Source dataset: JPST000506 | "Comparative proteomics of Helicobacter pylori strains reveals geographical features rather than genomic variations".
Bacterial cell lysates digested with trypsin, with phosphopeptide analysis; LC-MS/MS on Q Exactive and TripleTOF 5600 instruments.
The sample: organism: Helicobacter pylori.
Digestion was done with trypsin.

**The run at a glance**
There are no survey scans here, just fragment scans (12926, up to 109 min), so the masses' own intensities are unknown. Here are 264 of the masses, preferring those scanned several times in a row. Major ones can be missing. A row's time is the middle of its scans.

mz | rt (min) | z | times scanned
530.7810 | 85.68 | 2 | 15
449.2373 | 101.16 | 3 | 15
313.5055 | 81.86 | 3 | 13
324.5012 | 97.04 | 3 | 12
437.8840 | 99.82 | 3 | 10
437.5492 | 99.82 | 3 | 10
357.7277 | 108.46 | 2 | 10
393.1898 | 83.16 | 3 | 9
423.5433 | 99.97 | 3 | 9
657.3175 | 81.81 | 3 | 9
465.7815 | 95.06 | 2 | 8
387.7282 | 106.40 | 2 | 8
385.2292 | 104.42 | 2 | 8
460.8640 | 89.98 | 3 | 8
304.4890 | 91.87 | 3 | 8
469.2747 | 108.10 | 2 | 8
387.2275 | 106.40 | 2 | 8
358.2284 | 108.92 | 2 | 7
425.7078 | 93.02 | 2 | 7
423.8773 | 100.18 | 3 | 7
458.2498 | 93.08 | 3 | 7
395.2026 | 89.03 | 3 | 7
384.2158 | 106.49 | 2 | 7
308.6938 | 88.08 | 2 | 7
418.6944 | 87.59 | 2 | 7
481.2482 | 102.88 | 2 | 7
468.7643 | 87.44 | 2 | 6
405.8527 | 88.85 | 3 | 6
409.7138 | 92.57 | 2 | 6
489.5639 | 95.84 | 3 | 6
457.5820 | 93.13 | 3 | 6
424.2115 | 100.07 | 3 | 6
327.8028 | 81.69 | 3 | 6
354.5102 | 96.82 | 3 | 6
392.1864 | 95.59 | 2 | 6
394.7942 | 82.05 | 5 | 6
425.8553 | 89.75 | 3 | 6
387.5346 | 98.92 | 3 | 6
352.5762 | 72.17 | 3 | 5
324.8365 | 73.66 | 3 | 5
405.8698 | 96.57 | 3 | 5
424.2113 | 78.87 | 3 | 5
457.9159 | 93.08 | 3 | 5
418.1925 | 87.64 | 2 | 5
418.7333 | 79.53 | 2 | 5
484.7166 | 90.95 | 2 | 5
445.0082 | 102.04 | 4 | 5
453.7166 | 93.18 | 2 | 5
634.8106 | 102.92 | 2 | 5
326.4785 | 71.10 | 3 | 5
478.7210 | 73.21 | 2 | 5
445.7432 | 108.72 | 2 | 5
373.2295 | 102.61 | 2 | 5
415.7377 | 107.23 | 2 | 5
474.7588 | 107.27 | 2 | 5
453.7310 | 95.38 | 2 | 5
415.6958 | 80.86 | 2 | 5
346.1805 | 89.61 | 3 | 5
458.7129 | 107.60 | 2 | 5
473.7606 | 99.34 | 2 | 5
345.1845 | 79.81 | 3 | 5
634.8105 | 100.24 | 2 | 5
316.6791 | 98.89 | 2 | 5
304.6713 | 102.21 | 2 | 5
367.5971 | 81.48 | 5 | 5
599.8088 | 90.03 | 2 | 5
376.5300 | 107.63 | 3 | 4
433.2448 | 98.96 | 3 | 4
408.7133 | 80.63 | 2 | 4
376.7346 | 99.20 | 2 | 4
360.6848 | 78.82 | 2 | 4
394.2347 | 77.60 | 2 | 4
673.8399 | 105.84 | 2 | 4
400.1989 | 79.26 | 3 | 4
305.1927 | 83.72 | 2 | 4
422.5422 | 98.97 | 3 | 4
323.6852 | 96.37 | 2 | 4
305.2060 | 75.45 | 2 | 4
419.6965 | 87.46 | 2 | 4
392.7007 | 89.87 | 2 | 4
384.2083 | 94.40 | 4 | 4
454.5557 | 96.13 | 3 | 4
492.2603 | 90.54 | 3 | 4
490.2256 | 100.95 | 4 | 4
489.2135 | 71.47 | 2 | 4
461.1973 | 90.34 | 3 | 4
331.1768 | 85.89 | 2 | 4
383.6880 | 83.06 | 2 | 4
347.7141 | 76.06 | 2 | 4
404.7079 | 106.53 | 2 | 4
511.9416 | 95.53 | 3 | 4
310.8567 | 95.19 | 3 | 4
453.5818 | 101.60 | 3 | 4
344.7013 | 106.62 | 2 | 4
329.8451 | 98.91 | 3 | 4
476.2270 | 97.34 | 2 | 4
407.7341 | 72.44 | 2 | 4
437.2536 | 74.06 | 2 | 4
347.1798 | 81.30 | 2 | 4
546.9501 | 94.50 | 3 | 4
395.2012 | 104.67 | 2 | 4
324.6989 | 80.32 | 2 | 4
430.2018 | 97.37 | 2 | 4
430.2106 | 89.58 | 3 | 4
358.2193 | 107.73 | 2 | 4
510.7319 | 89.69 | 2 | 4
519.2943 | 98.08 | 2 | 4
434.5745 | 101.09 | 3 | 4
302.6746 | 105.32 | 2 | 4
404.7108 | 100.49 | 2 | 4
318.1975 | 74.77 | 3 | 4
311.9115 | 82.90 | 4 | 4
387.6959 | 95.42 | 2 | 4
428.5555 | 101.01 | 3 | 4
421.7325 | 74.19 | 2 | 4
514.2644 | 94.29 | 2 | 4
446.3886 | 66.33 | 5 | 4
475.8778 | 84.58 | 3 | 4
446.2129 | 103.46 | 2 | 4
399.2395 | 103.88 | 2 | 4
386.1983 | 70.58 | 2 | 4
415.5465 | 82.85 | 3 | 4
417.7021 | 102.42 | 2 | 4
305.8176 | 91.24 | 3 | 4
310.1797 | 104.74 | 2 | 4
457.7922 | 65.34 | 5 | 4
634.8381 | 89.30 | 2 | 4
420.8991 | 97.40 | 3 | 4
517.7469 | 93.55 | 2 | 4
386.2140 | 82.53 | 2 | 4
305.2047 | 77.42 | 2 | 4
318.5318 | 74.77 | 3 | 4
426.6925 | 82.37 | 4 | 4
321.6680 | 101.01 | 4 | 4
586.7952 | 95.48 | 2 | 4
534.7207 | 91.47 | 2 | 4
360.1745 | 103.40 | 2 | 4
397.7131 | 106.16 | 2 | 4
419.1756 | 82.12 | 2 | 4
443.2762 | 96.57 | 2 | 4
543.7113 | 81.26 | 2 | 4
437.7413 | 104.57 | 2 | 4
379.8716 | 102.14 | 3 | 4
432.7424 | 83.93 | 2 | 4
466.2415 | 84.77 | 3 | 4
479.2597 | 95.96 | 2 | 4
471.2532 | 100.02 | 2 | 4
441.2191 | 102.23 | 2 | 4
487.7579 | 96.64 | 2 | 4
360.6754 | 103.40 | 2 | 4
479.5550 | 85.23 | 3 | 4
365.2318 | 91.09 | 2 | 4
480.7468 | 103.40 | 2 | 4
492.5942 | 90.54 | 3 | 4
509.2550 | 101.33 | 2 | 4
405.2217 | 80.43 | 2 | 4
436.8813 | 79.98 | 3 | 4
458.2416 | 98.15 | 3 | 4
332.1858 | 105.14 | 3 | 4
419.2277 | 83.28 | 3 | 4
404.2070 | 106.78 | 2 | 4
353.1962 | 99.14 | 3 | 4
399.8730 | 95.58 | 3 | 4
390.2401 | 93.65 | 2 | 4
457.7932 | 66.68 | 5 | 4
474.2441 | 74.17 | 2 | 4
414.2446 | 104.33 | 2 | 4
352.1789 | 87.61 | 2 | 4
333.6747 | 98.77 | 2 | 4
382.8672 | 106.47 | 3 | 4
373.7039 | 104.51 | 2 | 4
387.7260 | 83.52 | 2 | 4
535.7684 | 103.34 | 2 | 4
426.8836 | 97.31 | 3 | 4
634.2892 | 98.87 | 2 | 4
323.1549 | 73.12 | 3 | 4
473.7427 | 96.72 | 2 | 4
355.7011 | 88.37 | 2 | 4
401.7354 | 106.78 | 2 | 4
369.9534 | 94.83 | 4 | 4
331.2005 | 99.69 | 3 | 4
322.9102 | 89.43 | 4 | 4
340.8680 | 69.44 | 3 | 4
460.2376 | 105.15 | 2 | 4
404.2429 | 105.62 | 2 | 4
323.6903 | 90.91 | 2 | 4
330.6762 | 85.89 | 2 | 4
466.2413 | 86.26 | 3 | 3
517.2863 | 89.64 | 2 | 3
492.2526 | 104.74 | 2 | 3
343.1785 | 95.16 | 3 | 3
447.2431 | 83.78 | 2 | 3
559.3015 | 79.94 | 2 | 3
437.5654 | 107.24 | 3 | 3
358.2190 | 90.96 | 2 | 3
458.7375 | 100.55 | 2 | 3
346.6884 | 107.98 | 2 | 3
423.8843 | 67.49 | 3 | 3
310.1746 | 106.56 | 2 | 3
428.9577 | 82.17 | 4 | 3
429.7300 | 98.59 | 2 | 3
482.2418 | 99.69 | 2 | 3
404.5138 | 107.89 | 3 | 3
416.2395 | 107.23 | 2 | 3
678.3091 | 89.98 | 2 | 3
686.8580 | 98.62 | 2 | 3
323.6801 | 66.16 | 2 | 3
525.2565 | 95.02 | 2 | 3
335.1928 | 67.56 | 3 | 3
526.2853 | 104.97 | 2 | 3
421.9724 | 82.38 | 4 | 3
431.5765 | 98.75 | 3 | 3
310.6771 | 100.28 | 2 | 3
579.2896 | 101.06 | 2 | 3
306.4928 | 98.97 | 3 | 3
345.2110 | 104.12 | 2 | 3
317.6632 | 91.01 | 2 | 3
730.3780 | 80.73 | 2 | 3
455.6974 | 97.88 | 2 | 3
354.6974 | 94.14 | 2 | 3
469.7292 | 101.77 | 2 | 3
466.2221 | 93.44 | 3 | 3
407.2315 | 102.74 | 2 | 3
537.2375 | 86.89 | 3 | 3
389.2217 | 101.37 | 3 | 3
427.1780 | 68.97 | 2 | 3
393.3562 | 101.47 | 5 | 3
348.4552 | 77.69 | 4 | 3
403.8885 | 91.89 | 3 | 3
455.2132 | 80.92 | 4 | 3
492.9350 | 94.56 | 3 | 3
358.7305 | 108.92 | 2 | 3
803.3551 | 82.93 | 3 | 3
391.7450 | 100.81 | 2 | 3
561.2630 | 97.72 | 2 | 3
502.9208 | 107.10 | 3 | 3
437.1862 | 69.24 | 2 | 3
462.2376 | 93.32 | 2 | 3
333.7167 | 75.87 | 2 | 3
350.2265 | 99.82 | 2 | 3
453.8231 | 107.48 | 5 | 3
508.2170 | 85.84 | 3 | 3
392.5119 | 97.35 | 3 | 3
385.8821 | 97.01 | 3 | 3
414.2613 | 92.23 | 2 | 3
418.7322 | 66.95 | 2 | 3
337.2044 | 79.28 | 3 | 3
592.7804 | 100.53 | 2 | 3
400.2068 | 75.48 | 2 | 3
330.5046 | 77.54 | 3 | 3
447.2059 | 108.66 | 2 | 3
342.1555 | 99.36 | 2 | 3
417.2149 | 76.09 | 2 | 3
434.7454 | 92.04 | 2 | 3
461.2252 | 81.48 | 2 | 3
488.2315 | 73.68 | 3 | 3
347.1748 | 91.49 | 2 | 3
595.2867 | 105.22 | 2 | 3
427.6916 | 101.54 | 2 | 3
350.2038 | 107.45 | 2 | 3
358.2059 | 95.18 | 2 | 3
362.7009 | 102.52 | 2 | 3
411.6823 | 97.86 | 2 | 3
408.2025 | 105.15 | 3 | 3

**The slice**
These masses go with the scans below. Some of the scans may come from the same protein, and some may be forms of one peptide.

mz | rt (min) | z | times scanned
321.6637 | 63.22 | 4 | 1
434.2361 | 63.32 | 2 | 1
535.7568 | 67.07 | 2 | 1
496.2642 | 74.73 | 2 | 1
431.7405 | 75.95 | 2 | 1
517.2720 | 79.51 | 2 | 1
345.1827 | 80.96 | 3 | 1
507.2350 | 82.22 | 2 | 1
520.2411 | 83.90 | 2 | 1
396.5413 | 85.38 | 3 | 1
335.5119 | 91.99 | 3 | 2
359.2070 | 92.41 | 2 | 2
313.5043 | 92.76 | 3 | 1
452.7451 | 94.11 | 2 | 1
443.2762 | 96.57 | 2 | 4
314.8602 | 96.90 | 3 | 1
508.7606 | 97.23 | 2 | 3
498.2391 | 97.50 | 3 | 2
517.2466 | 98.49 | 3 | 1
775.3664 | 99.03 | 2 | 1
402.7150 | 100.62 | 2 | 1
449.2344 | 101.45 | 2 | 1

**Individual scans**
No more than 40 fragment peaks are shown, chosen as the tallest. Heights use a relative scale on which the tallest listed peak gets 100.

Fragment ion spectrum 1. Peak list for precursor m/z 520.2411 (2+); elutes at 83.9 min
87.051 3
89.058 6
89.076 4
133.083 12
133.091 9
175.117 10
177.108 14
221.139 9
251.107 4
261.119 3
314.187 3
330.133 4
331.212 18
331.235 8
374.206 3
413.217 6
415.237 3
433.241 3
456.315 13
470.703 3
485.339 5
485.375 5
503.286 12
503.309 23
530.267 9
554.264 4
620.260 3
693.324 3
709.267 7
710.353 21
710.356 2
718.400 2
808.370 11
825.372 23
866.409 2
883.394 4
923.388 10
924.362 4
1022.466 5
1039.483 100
Candidate sequences:
* VDDYTDRR - secure
Explained peaks: 175.117: y1, 314.187: y2-NH3, 330.133: b3, 331.212: y2, 470.703: y7^2+, 530.267: y4-NH3, 693.324: y5-NH3, 709.267: b6, 710.356: y5, 808.370: y6-NH3, 825.372: y6, 923.388: y7-NH3

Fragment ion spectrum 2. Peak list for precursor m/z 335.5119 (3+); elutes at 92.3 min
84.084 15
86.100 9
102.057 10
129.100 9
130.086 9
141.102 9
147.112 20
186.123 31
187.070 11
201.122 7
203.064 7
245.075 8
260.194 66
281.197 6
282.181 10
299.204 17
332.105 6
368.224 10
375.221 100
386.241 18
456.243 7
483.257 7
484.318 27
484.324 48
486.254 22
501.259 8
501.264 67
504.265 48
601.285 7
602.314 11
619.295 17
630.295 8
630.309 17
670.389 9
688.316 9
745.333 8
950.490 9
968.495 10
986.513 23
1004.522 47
Candidate sequences:
* [Carbamidomethyl]-KLSDEDIK - probable
* K[Carbamidomethyl]LSDEDIK - outside chance
Explained peaks (top candidate): 129.100: y1-H2O, 130.086: y1-NH3, 141.102: b2-H2O^2+, 147.112: y1, 186.123: b1, 201.122: LS internal, 203.064: SD internal, 245.075: DE internal, 260.194: y2, 281.197: b2-H2O, 282.181: b2-NH3, 299.204: b2, 332.105: SDE internal, 368.224: b3-H2O, 375.221: y3, 386.241: b3, 483.257: b4-H2O, 486.254: y4-H2O, 501.264: b4, 504.265: y4, 601.285: y5-H2O, 602.314: a5, 619.295: y5, 630.309: b5, 688.316: y6-H2O, 745.333: b6, 1004.522: precursor

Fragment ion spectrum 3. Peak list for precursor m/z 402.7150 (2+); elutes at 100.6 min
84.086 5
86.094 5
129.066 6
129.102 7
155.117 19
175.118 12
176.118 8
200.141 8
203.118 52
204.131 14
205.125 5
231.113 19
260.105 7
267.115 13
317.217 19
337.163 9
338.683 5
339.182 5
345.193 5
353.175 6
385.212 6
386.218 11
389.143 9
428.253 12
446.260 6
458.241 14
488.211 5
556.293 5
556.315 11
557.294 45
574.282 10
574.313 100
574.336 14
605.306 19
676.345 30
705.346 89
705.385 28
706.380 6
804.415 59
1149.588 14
Candidate sequences:
* VMQEIGK - secure
Explained peaks: 86.094: Imm-L/I, 203.118: a2, 204.131: y2, 231.113: b2, 317.217: y3, 353.175: y6^2+, 389.143: MQE internal, 446.260: y4, 488.211: b4, 556.293: y5-H2O, 574.313: y5, 705.346: y6, 804.415: precursor

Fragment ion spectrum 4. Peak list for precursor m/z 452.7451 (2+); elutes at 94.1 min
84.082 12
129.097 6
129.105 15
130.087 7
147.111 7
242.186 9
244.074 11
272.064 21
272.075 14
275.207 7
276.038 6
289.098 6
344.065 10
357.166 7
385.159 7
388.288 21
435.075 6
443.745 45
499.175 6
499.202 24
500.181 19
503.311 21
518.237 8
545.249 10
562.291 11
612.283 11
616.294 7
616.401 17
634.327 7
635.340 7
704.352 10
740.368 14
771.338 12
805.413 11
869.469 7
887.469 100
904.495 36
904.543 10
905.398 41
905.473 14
Candidate sequences:
* QC[Carbamidomethyl]LDLKK - secure
Explained peaks: 130.087: y1-NH3, 147.111: y1, 272.075: b2-NH3, 275.207: y2, 289.098: b2, 385.159: b3-NH3, 388.288: y3, 443.745: precursor-H2O^2+, 499.202: b4-H2O, 500.181: b4-NH3, 503.311: y4, 612.283: b5-H2O, 616.401: y5, 740.368: b6-H2O

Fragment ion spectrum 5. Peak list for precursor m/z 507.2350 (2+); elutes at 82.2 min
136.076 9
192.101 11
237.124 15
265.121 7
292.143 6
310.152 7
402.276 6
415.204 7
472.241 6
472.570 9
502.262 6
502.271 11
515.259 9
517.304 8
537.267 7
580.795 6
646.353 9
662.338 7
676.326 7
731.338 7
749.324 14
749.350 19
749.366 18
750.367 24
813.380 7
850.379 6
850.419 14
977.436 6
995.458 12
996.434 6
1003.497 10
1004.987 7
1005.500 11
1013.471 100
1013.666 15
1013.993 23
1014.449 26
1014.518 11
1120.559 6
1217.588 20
Candidate sequences:
* YTSFSGSHK - secure
Explained peaks: 136.076: Imm-Y, 237.124: a2, 265.121: b2, 515.259: y5, 662.338: y6, 731.338: y7-H2O, 749.350: y7, 850.419: y8

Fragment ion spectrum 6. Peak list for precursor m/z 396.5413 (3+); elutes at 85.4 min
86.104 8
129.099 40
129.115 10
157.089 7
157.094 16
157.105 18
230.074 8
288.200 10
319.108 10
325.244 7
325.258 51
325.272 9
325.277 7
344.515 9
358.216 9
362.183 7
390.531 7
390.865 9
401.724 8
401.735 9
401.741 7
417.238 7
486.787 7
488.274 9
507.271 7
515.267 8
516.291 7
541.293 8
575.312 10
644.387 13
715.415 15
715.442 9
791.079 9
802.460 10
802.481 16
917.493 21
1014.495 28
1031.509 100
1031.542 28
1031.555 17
Candidate sequences:
* GVNDSANNLKR - probable
Explained peaks: 129.115: Imm-R, 157.094: b2, 344.515: y9^3+, 358.216: y6^2+, 390.865: precursor-NH3^3+, 401.735: y7^2+, 644.387: y5, 715.415: y6, 802.460: y7, 917.493: y8, 1014.495: y9-NH3, 1031.509: y9

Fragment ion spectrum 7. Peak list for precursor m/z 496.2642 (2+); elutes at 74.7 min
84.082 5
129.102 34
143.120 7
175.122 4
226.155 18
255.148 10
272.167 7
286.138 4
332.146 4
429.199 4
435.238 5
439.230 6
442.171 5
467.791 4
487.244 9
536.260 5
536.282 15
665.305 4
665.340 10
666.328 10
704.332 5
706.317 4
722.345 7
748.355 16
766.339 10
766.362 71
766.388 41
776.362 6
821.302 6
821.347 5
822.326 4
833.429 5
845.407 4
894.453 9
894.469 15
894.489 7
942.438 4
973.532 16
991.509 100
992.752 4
Candidate sequences:
* PKTETYPR - probable
Explained peaks: 84.082: Imm-K-NH3, 175.122: y1, 226.155: b2, 255.148: y2-NH3, 272.167: y2, 332.146: TET internal, 435.238: y3, 439.230: y7-NH3^2+, 536.282: y4, 748.355: y6-H2O, 766.362: y6, 894.469: y7

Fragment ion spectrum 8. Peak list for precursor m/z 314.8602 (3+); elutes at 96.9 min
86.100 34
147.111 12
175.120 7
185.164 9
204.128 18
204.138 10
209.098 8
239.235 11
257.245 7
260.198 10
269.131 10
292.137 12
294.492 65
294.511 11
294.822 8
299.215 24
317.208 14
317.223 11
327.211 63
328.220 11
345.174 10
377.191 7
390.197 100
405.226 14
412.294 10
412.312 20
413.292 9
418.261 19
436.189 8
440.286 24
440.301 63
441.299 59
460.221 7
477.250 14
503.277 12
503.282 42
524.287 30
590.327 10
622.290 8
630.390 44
Candidate sequences:
* RAVIIGE[Carbamidomethyl]K - uncertain
Explained peaks: 147.111: y1, 299.215: a3, 327.211: b3, 390.197: y3, 440.301: b4, 503.282: y4

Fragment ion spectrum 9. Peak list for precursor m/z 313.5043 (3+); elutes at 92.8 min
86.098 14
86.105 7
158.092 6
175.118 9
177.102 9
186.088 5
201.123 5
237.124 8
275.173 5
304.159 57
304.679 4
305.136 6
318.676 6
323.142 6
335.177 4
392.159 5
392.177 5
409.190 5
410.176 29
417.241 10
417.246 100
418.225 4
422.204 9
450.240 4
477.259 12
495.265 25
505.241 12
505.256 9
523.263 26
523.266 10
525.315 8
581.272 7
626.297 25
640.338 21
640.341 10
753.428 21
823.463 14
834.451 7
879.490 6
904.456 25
Candidate sequences:
* NAIDIHQK - probable
Explained peaks: 86.098: Imm-L/I, 158.092: a2, 186.088: b2, 275.173: y2, 525.315: y4, 640.341: y5, 753.428: y6

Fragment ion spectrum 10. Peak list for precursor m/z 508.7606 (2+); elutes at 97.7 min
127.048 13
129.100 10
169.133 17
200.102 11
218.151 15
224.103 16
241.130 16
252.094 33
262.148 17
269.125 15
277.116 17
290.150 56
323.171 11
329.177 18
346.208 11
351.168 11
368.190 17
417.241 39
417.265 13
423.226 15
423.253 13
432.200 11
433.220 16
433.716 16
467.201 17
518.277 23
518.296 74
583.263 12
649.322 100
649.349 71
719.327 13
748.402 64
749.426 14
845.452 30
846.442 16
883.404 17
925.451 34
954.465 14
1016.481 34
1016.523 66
Candidate sequences:
* [Carbamidomethyl]-NPVMTAQAK - favoured
Explained peaks: 129.100: y1-H2O, 200.102: AQ internal, 218.151: y2, 241.130: a2, 252.094: b2-NH3, 269.125: b2, 329.177: y3-NH3, 346.208: y3, 351.168: b3-NH3, 368.190: b3, 417.241: y4, 423.226: y8^2+, 518.296: y5, 583.263: b5-NH3, 649.322: y6, 748.402: y7, 845.452: y8, 1016.523: precursor

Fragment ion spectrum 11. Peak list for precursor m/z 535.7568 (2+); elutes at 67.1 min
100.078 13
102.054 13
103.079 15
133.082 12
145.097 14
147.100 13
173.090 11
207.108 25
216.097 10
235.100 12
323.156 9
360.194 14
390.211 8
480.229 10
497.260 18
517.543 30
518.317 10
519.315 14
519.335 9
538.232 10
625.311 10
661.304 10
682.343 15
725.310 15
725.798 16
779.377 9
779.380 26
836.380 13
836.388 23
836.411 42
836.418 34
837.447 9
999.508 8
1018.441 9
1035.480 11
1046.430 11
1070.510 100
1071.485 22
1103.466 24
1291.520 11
Candidate sequences:
* AYGPGQHGQR - secure
Explained peaks: 360.194: y3, 480.229: y4-NH3, 497.260: y4, 625.311: y5, 682.343: y6, 779.380: y7, 836.411: y8, 1070.510: precursor

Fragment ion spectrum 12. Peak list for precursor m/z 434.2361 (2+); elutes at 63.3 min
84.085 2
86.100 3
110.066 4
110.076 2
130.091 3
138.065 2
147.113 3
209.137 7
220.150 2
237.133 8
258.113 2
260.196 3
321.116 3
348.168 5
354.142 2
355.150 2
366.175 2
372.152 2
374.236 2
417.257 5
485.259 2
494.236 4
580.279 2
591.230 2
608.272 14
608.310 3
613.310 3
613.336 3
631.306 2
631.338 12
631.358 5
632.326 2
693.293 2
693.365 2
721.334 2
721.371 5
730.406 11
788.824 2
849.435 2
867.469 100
Candidate sequences:
* HVEQNLK - secure
Explained peaks: 147.113: y1, 209.137: a2, 237.133: b2, 260.196: y2, 348.168: b3-H2O, 354.142: EQN-H2O internal, 366.175: b3, 372.152: EQN internal, 374.236: y3, 494.236: b4, 580.279: a5, 608.272: b5, 613.336: y5-H2O, 631.338: y5, 693.365: a6, 721.371: b6, 730.406: y6, 867.469: precursor

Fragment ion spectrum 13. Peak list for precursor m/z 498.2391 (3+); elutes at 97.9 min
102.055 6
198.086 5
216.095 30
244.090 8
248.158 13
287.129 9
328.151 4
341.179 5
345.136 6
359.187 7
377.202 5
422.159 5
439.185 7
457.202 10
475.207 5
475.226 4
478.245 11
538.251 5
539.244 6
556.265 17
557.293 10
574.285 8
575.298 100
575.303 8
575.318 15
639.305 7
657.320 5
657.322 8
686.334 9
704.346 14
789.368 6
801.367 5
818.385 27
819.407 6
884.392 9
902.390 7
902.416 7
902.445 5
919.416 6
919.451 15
Candidate sequences:
* SQATSVTNEPTETK - secure
Explained peaks: 102.055: Imm-E, 198.086: b2-H2O, 216.095: b2, 244.090: NE internal, 248.158: y2, 287.129: b3, 328.151: EPT internal, 345.136: TNE internal, 359.187: y3-H2O, 377.202: y3, 457.202: b5-H2O, 475.207: b5, 478.245: y4, 556.265: b6-H2O, 557.293: y5-H2O, 574.285: b6, 575.303: y5, 639.305: y12^2+, 657.320: b7-H2O, 686.334: y6-H2O, 704.346: y6, 789.368: b8, 801.367: y7-NH3, 818.385: y7, 902.416: y8-NH3, 919.451: y8

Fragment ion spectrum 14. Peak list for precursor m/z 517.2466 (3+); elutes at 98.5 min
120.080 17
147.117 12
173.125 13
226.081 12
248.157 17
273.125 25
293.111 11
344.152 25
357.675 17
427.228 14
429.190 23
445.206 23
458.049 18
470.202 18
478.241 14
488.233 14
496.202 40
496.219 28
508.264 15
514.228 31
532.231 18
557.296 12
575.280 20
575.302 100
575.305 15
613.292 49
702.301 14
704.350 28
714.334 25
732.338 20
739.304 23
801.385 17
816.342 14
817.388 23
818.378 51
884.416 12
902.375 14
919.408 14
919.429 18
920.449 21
Relative to scan 13, the neutral mass is about 57.02 Da heavier. The peaks in common include that scan's y2, y4, y5, y6 and y7. Shifted by that mass: scan 13's b2 to 273.125, b3 to 344.152, b5 to 532.231.
Candidate sequences:
* [Carbamidomethyl]-SQATSVTNEPTETK - favoured
Explained peaks: 248.157: y2, 273.125: b2, 344.152: b3, 445.206: b4, 478.241: y4, 514.228: b5-H2O, 532.231: b5, 557.296: y5-H2O, 575.302: y5, 613.292: b6-H2O, 704.350: y6, 714.334: b7-H2O, 732.338: b7, 818.378: y7, 919.429: y8

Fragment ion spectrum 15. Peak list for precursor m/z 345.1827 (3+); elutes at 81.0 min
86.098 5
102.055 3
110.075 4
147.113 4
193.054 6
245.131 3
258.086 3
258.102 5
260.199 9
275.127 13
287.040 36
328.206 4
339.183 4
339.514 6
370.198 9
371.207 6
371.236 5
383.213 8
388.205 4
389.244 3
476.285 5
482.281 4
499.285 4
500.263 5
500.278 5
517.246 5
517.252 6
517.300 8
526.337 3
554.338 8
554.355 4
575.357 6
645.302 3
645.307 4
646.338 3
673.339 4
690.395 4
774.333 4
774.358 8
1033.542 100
Candidate sequences:
* HHLEQELK - secure
Explained peaks: 86.098: Imm-L/I, 102.055: Imm-E, 147.113: y1, 260.199: y2, 275.127: b2, 339.183: precursor-H2O^3+, 339.514: precursor-NH3^3+, 370.198: b3-H2O, 371.207: y6-H2O^2+, 371.236: y3-H2O, 388.205: b3, 389.244: y3, 499.285: y4-H2O, 500.278: y4-NH3, 517.252: b4, 517.300: y4, 645.307: b5, 646.338: y5, 774.358: b6, 1033.542: precursor

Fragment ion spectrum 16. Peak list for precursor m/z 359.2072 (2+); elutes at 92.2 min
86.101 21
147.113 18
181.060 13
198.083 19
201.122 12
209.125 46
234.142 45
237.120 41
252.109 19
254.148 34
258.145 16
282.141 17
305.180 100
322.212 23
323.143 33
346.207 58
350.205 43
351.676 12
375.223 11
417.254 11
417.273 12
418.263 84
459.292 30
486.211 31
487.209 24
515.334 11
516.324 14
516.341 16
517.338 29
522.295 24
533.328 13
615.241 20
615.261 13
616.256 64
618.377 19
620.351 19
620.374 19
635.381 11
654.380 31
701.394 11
Candidate sequences: unidentified

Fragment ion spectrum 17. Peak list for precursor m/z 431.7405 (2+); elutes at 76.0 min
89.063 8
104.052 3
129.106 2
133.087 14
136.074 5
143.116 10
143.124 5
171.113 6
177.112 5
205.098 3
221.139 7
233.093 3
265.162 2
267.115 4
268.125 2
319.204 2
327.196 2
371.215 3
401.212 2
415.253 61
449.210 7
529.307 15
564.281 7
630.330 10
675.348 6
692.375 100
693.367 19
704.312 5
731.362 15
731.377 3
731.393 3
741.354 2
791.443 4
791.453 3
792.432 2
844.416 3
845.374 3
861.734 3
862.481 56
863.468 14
Candidate sequences:
* AVYERPK - probable
Explained peaks: 136.074: Imm-Y, 143.116: a2, 171.113: b2, 265.162: y4^2+, 529.307: y4, 675.348: y5-NH3, 692.375: y5, 791.443: y6, 862.481: precursor

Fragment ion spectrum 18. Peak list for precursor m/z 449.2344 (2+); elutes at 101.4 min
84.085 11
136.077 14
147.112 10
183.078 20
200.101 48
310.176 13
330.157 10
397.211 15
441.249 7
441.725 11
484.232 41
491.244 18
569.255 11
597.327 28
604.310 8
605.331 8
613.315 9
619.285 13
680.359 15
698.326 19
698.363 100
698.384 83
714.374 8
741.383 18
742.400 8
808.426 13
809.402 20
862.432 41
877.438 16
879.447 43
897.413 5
Candidate sequences:
* AQTISSYK - secure
Explained peaks: 136.077: Imm-Y, 147.112: y1, 183.078: b2-NH3, 200.101: b2, 310.176: y2, 397.211: y3, 484.232: y4, 597.327: y5, 680.359: y6-H2O, 698.363: y6, 808.426: y7-H2O, 809.402: y7-NH3

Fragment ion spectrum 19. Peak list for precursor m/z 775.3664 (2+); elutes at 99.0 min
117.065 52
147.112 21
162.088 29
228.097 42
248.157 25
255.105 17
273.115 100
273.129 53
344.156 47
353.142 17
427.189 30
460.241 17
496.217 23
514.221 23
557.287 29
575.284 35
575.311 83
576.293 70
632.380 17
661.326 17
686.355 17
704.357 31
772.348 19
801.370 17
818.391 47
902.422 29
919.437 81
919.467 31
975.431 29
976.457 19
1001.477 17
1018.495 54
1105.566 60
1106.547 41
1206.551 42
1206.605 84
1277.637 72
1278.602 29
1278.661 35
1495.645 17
Compared with scan 13, this peptide measures about 57.02 Da heavier. The peaks in common include scan 13's y2, y5, y6, y7 and y8. Moved by the same mass: that scan's b2 to 273.115, b3 to 344.156.
Candidate sequences:
* [Carbamidomethyl]-SQATSVTNEPTETK - favoured
Explained peaks: 117.065: a1, 147.112: y1, 248.157: y2, 255.105: b2-H2O, 273.115: b2, 344.156: b3, 427.189: b4-H2O, 460.241: y4-H2O, 514.221: b5-H2O, 557.287: y5-H2O, 575.311: y5, 704.357: y6, 801.370: y7-NH3, 818.391: y7, 902.422: y8-NH3, 919.437: y8, 975.431: b9, 1001.477: y9-NH3, 1018.495: y9, 1206.605: y11, 1277.637: y12

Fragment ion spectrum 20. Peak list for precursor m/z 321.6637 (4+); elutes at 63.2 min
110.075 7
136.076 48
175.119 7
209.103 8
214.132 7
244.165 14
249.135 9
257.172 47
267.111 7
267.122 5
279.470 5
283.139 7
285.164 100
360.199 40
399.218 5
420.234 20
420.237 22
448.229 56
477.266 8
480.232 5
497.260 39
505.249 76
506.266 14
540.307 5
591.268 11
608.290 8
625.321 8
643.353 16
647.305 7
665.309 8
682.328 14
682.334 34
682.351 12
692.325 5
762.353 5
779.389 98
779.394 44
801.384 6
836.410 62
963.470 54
Against scan 11, this peptide measures about 213.13 Da heavier. Shared peaks include that scan's y3, y4, y5, y6, y7 and y8.
Candidate sequences:
* [Carbamidomethyl]-RAYGPGQHGQR - probable
Explained peaks: 136.076: Imm-Y, 175.119: y1, 214.132: b1, 249.135: y4^2+, 257.172: a2, 279.470: y8^3+, 283.139: PGQ internal, 285.164: b2, 360.199: y3, 420.237: a3, 448.229: b3, 480.232: y4-NH3, 497.260: y4, 505.249: b4, 608.290: y5-NH3, 625.321: y5, 665.309: y6-NH3, 682.334: y6, 762.353: y7-NH3, 779.389: y7, 836.410: y8, 963.470: b9-H2O

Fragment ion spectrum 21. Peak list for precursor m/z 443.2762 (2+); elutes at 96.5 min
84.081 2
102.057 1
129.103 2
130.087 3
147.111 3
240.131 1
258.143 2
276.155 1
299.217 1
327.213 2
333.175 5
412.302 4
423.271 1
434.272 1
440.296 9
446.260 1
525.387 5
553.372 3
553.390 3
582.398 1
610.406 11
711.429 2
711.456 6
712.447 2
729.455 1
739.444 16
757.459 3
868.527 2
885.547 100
Candidate sequences:
* RAVIIGEK - secure
Explained peaks: 84.081: Imm-K-NH3, 129.103: y1-H2O, 130.087: y1-NH3, 147.111: y1, 258.143: y2-H2O, 276.155: y2, 299.217: a3, 327.213: b3, 333.175: y3, 412.302: a4, 423.271: b4-NH3, 434.272: precursor-H2O^2+, 440.296: b4, 446.260: y4, 610.406: b6, 711.429: y7-H2O, 729.455: y7, 739.444: b7, 885.547: precursor

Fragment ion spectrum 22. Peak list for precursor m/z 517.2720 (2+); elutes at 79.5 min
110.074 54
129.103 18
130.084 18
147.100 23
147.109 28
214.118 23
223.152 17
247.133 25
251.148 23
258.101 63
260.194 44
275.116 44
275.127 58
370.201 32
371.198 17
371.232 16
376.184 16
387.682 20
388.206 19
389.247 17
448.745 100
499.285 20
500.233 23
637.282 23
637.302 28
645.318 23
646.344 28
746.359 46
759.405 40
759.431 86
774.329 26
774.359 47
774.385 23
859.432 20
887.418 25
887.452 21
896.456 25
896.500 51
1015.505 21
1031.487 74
Same neutral mass as scan 15, at another charge. Shared peaks include that scan's b2, b3, b5, b6, y2, y3 and y5.
Candidate sequences:
* HHLEQELK - secure
Explained peaks: 110.074: Imm-H, 129.103: y1-H2O, 130.084: y1-NH3, 247.133: a2, 260.194: y2, 275.127: b2, 370.201: b3-H2O, 371.198: LEQ internal, 371.232: y3-H2O, 387.682: b6^2+, 388.206: b3, 389.247: y3, 448.745: y7^2+, 499.285: y4-H2O, 645.318: b5, 646.344: y5, 746.359: a6, 759.431: y6, 774.359: b6, 887.452: b7, 896.500: y7

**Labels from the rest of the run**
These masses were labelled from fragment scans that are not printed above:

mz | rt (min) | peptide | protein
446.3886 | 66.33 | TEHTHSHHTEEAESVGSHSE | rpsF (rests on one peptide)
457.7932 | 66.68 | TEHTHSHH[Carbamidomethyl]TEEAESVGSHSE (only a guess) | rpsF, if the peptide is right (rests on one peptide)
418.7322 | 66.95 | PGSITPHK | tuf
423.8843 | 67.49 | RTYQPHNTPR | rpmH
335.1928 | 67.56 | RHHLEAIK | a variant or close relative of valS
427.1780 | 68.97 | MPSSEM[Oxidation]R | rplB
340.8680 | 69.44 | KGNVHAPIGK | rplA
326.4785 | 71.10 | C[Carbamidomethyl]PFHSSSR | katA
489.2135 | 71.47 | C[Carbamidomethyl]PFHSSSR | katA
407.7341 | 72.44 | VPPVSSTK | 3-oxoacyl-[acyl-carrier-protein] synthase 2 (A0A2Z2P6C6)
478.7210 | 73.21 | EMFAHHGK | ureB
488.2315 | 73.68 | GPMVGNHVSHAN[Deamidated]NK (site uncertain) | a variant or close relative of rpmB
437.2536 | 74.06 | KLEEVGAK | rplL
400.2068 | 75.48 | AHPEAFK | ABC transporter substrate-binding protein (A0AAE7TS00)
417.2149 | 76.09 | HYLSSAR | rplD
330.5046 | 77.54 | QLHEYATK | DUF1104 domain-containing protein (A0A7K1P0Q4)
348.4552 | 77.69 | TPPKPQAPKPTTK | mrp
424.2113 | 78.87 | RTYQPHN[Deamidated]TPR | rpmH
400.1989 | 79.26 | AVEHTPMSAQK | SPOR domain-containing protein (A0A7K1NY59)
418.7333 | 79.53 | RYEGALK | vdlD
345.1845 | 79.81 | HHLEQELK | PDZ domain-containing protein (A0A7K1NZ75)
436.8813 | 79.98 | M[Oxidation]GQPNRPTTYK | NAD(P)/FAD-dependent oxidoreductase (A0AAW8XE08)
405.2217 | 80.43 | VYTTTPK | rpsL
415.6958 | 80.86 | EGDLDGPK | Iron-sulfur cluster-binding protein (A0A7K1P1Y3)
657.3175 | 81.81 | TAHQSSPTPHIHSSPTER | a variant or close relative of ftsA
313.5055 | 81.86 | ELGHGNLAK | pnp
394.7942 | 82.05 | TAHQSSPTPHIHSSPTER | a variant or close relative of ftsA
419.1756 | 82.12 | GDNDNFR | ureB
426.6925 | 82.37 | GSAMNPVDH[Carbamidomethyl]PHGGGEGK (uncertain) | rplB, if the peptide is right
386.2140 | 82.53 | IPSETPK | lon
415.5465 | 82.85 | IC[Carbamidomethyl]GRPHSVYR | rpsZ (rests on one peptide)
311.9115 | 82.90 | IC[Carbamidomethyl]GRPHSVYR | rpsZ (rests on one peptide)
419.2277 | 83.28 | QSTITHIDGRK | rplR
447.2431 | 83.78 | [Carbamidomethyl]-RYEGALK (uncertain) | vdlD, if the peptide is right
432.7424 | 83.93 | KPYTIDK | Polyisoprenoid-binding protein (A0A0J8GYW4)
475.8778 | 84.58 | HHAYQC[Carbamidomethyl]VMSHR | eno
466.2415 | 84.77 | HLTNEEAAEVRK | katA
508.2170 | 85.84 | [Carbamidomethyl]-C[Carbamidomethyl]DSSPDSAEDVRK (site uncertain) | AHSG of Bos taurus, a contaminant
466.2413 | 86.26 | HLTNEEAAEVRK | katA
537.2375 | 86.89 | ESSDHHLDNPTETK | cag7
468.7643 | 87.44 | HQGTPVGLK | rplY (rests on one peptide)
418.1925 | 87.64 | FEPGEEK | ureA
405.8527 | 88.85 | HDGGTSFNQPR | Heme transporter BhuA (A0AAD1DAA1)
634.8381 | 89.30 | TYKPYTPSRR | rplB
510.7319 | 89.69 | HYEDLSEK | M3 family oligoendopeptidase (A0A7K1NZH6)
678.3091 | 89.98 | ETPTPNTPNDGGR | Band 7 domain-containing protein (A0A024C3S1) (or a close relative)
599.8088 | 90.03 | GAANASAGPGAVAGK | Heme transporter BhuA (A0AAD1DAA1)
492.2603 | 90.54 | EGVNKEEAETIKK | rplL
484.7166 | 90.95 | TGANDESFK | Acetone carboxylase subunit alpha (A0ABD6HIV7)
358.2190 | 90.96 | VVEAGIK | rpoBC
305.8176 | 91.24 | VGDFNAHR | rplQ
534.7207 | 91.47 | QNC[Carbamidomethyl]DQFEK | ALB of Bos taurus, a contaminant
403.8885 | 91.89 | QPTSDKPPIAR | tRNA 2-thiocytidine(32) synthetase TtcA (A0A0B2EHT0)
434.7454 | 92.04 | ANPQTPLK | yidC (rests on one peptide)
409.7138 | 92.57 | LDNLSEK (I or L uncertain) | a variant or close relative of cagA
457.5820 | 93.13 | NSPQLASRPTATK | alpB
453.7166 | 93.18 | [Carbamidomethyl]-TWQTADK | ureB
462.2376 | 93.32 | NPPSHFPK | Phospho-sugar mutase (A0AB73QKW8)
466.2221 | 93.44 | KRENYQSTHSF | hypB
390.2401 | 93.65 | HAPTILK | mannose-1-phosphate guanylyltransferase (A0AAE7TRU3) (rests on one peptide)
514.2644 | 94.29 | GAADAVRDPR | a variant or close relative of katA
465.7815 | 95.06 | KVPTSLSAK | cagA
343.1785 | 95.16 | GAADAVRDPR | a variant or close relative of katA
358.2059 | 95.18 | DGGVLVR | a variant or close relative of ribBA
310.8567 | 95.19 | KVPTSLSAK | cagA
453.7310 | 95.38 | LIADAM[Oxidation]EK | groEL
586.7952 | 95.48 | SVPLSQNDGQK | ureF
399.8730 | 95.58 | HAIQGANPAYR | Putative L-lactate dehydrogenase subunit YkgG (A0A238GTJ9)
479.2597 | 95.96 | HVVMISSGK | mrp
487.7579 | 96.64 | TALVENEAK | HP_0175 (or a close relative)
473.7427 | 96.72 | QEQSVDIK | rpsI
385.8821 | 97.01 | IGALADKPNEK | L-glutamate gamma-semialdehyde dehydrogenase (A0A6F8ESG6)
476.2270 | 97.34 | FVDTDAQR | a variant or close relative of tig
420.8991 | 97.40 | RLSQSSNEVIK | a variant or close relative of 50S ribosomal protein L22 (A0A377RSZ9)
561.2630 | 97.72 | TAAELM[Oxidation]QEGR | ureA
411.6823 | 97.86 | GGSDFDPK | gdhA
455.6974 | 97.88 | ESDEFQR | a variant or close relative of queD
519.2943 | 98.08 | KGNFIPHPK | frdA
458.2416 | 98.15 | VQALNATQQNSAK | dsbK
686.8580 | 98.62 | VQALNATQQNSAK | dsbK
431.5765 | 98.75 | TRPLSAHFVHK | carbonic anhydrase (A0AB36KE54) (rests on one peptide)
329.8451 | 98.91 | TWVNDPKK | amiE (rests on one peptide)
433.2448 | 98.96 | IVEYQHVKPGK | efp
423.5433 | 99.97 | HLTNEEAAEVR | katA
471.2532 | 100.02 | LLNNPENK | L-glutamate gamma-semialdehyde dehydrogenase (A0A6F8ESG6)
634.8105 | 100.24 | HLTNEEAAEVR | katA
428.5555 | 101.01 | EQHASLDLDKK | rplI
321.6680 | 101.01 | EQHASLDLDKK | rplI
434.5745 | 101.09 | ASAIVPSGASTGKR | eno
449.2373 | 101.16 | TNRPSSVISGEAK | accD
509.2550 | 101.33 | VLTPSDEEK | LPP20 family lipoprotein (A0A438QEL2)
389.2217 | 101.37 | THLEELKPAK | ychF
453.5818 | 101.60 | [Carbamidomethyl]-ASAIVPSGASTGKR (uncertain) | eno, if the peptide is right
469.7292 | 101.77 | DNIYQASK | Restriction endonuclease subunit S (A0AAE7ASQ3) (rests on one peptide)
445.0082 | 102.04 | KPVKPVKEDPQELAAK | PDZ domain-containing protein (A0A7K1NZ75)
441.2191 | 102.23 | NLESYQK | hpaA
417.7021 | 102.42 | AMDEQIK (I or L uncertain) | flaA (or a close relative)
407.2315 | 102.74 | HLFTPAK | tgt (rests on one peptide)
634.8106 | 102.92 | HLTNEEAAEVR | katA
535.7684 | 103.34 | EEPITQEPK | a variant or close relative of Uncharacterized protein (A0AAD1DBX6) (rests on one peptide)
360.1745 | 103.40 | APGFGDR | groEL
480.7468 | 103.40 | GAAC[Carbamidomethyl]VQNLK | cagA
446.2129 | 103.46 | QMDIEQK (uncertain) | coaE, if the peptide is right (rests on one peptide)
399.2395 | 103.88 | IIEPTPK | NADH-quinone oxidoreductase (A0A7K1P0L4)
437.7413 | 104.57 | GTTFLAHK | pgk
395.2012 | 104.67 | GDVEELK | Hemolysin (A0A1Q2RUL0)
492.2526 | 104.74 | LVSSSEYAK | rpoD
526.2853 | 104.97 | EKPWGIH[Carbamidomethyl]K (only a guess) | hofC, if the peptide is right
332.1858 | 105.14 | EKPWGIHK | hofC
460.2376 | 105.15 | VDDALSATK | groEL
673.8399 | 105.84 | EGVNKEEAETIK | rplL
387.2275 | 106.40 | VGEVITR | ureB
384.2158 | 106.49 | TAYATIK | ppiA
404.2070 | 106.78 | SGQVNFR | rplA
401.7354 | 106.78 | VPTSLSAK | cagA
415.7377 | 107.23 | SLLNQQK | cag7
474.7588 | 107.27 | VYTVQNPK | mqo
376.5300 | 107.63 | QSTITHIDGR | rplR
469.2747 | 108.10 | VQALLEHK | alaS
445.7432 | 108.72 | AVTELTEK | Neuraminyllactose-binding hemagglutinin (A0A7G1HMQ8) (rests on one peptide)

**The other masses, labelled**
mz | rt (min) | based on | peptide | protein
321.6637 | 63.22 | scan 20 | [Carbamidomethyl]-RAYGPGQHGQR | rpsD
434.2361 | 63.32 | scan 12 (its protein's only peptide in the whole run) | HVEQNLK | Colicin V production protein (A0AAD1DA71) (rests on one peptide)
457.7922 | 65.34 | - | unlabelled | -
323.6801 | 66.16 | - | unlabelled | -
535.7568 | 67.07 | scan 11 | AYGPGQHGQR | rpsD
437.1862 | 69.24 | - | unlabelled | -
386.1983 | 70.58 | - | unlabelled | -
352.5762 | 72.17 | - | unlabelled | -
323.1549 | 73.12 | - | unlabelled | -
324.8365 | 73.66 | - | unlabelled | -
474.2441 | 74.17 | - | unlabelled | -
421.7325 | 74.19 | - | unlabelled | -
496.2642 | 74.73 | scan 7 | PKTETYPR | glk
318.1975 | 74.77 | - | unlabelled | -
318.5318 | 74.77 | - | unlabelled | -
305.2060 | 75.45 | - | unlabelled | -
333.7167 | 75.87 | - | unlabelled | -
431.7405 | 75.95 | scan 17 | AVYERPK | Competence protein (A0ABD6QYW6)
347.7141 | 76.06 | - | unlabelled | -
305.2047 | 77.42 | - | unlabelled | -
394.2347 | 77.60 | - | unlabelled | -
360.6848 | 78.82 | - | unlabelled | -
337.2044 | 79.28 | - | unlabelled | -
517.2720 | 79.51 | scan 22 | HHLEQELK | PDZ domain-containing protein (A0A7K1NZ75)
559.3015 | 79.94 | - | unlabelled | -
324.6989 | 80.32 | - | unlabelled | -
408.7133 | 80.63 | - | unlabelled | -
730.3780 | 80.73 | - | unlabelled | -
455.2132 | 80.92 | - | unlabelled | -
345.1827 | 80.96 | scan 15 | HHLEQELK | PDZ domain-containing protein (A0A7K1NZ75)
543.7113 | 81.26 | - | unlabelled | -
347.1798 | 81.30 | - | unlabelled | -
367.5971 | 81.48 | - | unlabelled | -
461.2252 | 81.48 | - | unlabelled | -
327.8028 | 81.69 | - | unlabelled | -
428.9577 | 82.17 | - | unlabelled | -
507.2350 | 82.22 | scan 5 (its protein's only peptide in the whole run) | YTSFSGSHK | lpxC (rests on one peptide)
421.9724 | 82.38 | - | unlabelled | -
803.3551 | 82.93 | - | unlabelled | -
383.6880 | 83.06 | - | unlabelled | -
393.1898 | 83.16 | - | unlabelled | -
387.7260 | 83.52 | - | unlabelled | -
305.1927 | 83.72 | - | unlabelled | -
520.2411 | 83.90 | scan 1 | VDDYTDRR | HP_1445 (or a close relative)
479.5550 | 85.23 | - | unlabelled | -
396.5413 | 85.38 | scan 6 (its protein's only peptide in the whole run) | GVNDSANNLKR | Radical SAM protein (A0A1Q9JC31) (rests on one peptide)
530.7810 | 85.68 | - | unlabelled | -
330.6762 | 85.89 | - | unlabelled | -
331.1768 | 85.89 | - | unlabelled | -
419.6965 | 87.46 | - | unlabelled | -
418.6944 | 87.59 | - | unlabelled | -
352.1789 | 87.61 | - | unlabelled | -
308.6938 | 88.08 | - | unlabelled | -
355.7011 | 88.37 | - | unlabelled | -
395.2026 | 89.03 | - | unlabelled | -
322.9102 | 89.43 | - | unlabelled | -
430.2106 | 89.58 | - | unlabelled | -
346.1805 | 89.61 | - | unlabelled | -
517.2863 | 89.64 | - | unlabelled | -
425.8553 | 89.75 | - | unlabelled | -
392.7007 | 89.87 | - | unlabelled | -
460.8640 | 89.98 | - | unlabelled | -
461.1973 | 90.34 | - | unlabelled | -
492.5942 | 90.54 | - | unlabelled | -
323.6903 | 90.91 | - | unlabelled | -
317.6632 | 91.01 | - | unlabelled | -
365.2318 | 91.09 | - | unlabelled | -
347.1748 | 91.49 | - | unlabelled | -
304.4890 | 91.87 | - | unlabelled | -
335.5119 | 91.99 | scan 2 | [Carbamidomethyl]-KLSDEDIK (site uncertain) | Cytochrome C biogenesis protein CcmH (A0A1A9HF57) (or a close relative)
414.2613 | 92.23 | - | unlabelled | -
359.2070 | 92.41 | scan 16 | unlabelled | -
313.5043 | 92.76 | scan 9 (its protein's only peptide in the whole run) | NAIDIHQK | proC (rests on one peptide)
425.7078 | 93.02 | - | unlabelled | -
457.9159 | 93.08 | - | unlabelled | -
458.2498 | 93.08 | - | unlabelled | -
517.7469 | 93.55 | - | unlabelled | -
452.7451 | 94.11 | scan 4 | QC[Carbamidomethyl]LDLKK | a variant or close relative of glk
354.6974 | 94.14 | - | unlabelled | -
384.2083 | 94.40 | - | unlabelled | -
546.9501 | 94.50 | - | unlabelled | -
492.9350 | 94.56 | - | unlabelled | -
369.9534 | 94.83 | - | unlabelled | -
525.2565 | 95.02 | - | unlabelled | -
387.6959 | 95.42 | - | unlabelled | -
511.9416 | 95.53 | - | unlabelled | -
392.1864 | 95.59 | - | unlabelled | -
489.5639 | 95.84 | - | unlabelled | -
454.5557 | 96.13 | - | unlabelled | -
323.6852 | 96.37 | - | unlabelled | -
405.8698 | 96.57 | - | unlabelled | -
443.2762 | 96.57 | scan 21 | RAVIIGEK | a variant or close relative of PDZ domain-containing protein (A0A7K1NZ75)
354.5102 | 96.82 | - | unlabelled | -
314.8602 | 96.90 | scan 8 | RAVIIGE[Carbamidomethyl]K (uncertain) | a variant or close relative of PDZ domain-containing protein (A0A7K1NZ75), if the peptide is right
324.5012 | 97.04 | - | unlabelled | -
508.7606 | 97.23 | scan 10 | [Carbamidomethyl]-NPVMTAQAK (uncertain) | Cytochrome C biogenesis protein CcmH (A0A1A9HF57), if the peptide is right
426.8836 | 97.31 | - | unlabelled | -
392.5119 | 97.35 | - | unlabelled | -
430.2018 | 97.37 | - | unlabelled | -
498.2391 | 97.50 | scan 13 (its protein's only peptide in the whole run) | SQATSVTNEPTETK | cag1 (rests on one peptide)
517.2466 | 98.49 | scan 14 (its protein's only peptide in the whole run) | [Carbamidomethyl]-SQATSVTNEPTETK (uncertain) | cag1, if the peptide is right (rests on one peptide)
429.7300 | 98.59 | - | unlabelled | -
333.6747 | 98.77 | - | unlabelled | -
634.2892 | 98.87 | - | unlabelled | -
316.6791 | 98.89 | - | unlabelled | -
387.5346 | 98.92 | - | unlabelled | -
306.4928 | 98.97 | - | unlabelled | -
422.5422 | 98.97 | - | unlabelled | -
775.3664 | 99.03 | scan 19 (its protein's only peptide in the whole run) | [Carbamidomethyl]-SQATSVTNEPTETK (uncertain) | cag1, if the peptide is right (rests on one peptide)
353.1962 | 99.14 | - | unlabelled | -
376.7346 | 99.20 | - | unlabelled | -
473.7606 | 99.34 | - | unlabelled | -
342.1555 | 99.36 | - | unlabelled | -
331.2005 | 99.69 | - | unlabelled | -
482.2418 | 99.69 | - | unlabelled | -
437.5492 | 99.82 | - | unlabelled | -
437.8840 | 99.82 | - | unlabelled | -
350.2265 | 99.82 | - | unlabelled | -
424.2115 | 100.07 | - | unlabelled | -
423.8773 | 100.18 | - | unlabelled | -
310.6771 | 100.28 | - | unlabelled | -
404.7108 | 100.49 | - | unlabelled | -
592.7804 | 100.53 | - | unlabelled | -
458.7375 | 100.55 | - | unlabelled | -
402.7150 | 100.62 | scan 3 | VMQEIGK | a variant or close relative of ackA
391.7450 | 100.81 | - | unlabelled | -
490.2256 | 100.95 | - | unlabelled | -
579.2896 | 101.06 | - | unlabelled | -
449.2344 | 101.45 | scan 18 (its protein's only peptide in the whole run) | AQTISSYK | Copper-transporting ATPase (A0AAC8SBJ7) (rests on one peptide)
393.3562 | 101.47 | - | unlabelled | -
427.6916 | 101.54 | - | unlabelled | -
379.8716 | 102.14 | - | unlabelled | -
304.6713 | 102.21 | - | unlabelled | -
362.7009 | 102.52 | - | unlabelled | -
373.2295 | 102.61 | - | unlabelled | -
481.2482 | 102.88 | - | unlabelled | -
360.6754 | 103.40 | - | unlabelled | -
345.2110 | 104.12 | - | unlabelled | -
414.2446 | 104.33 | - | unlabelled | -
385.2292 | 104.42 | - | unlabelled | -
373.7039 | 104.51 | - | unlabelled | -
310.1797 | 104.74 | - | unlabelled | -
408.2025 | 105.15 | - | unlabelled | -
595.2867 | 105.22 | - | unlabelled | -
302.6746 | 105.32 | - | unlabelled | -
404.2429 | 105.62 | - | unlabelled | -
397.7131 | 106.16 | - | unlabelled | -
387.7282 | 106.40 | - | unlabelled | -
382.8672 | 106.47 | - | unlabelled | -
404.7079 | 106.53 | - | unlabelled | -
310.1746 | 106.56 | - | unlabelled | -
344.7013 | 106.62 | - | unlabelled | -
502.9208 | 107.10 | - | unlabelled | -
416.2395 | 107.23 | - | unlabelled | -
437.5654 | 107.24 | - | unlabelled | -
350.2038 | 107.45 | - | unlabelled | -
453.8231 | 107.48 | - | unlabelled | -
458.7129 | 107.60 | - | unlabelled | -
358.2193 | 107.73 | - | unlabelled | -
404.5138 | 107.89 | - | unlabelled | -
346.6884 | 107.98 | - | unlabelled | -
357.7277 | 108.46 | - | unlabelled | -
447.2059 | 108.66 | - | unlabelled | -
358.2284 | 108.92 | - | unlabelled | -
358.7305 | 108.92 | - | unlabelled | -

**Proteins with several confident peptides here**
- Scans 4 and 7: 2 peptides of Glucokinase (glk, O25731) or of its close relatives.
- Scans 11 and 20: 2 peptides of Small ribosomal subunit protein uS4 (rpsD, P56011). These scans cover residues 36-46 of its 208 residues.
- Scans 15, 21 and 22: 2 peptides of PDZ domain-containing protein (F7218_02155, A0A7K1NZ75) or of its close relatives. Scan 8 may belong here too.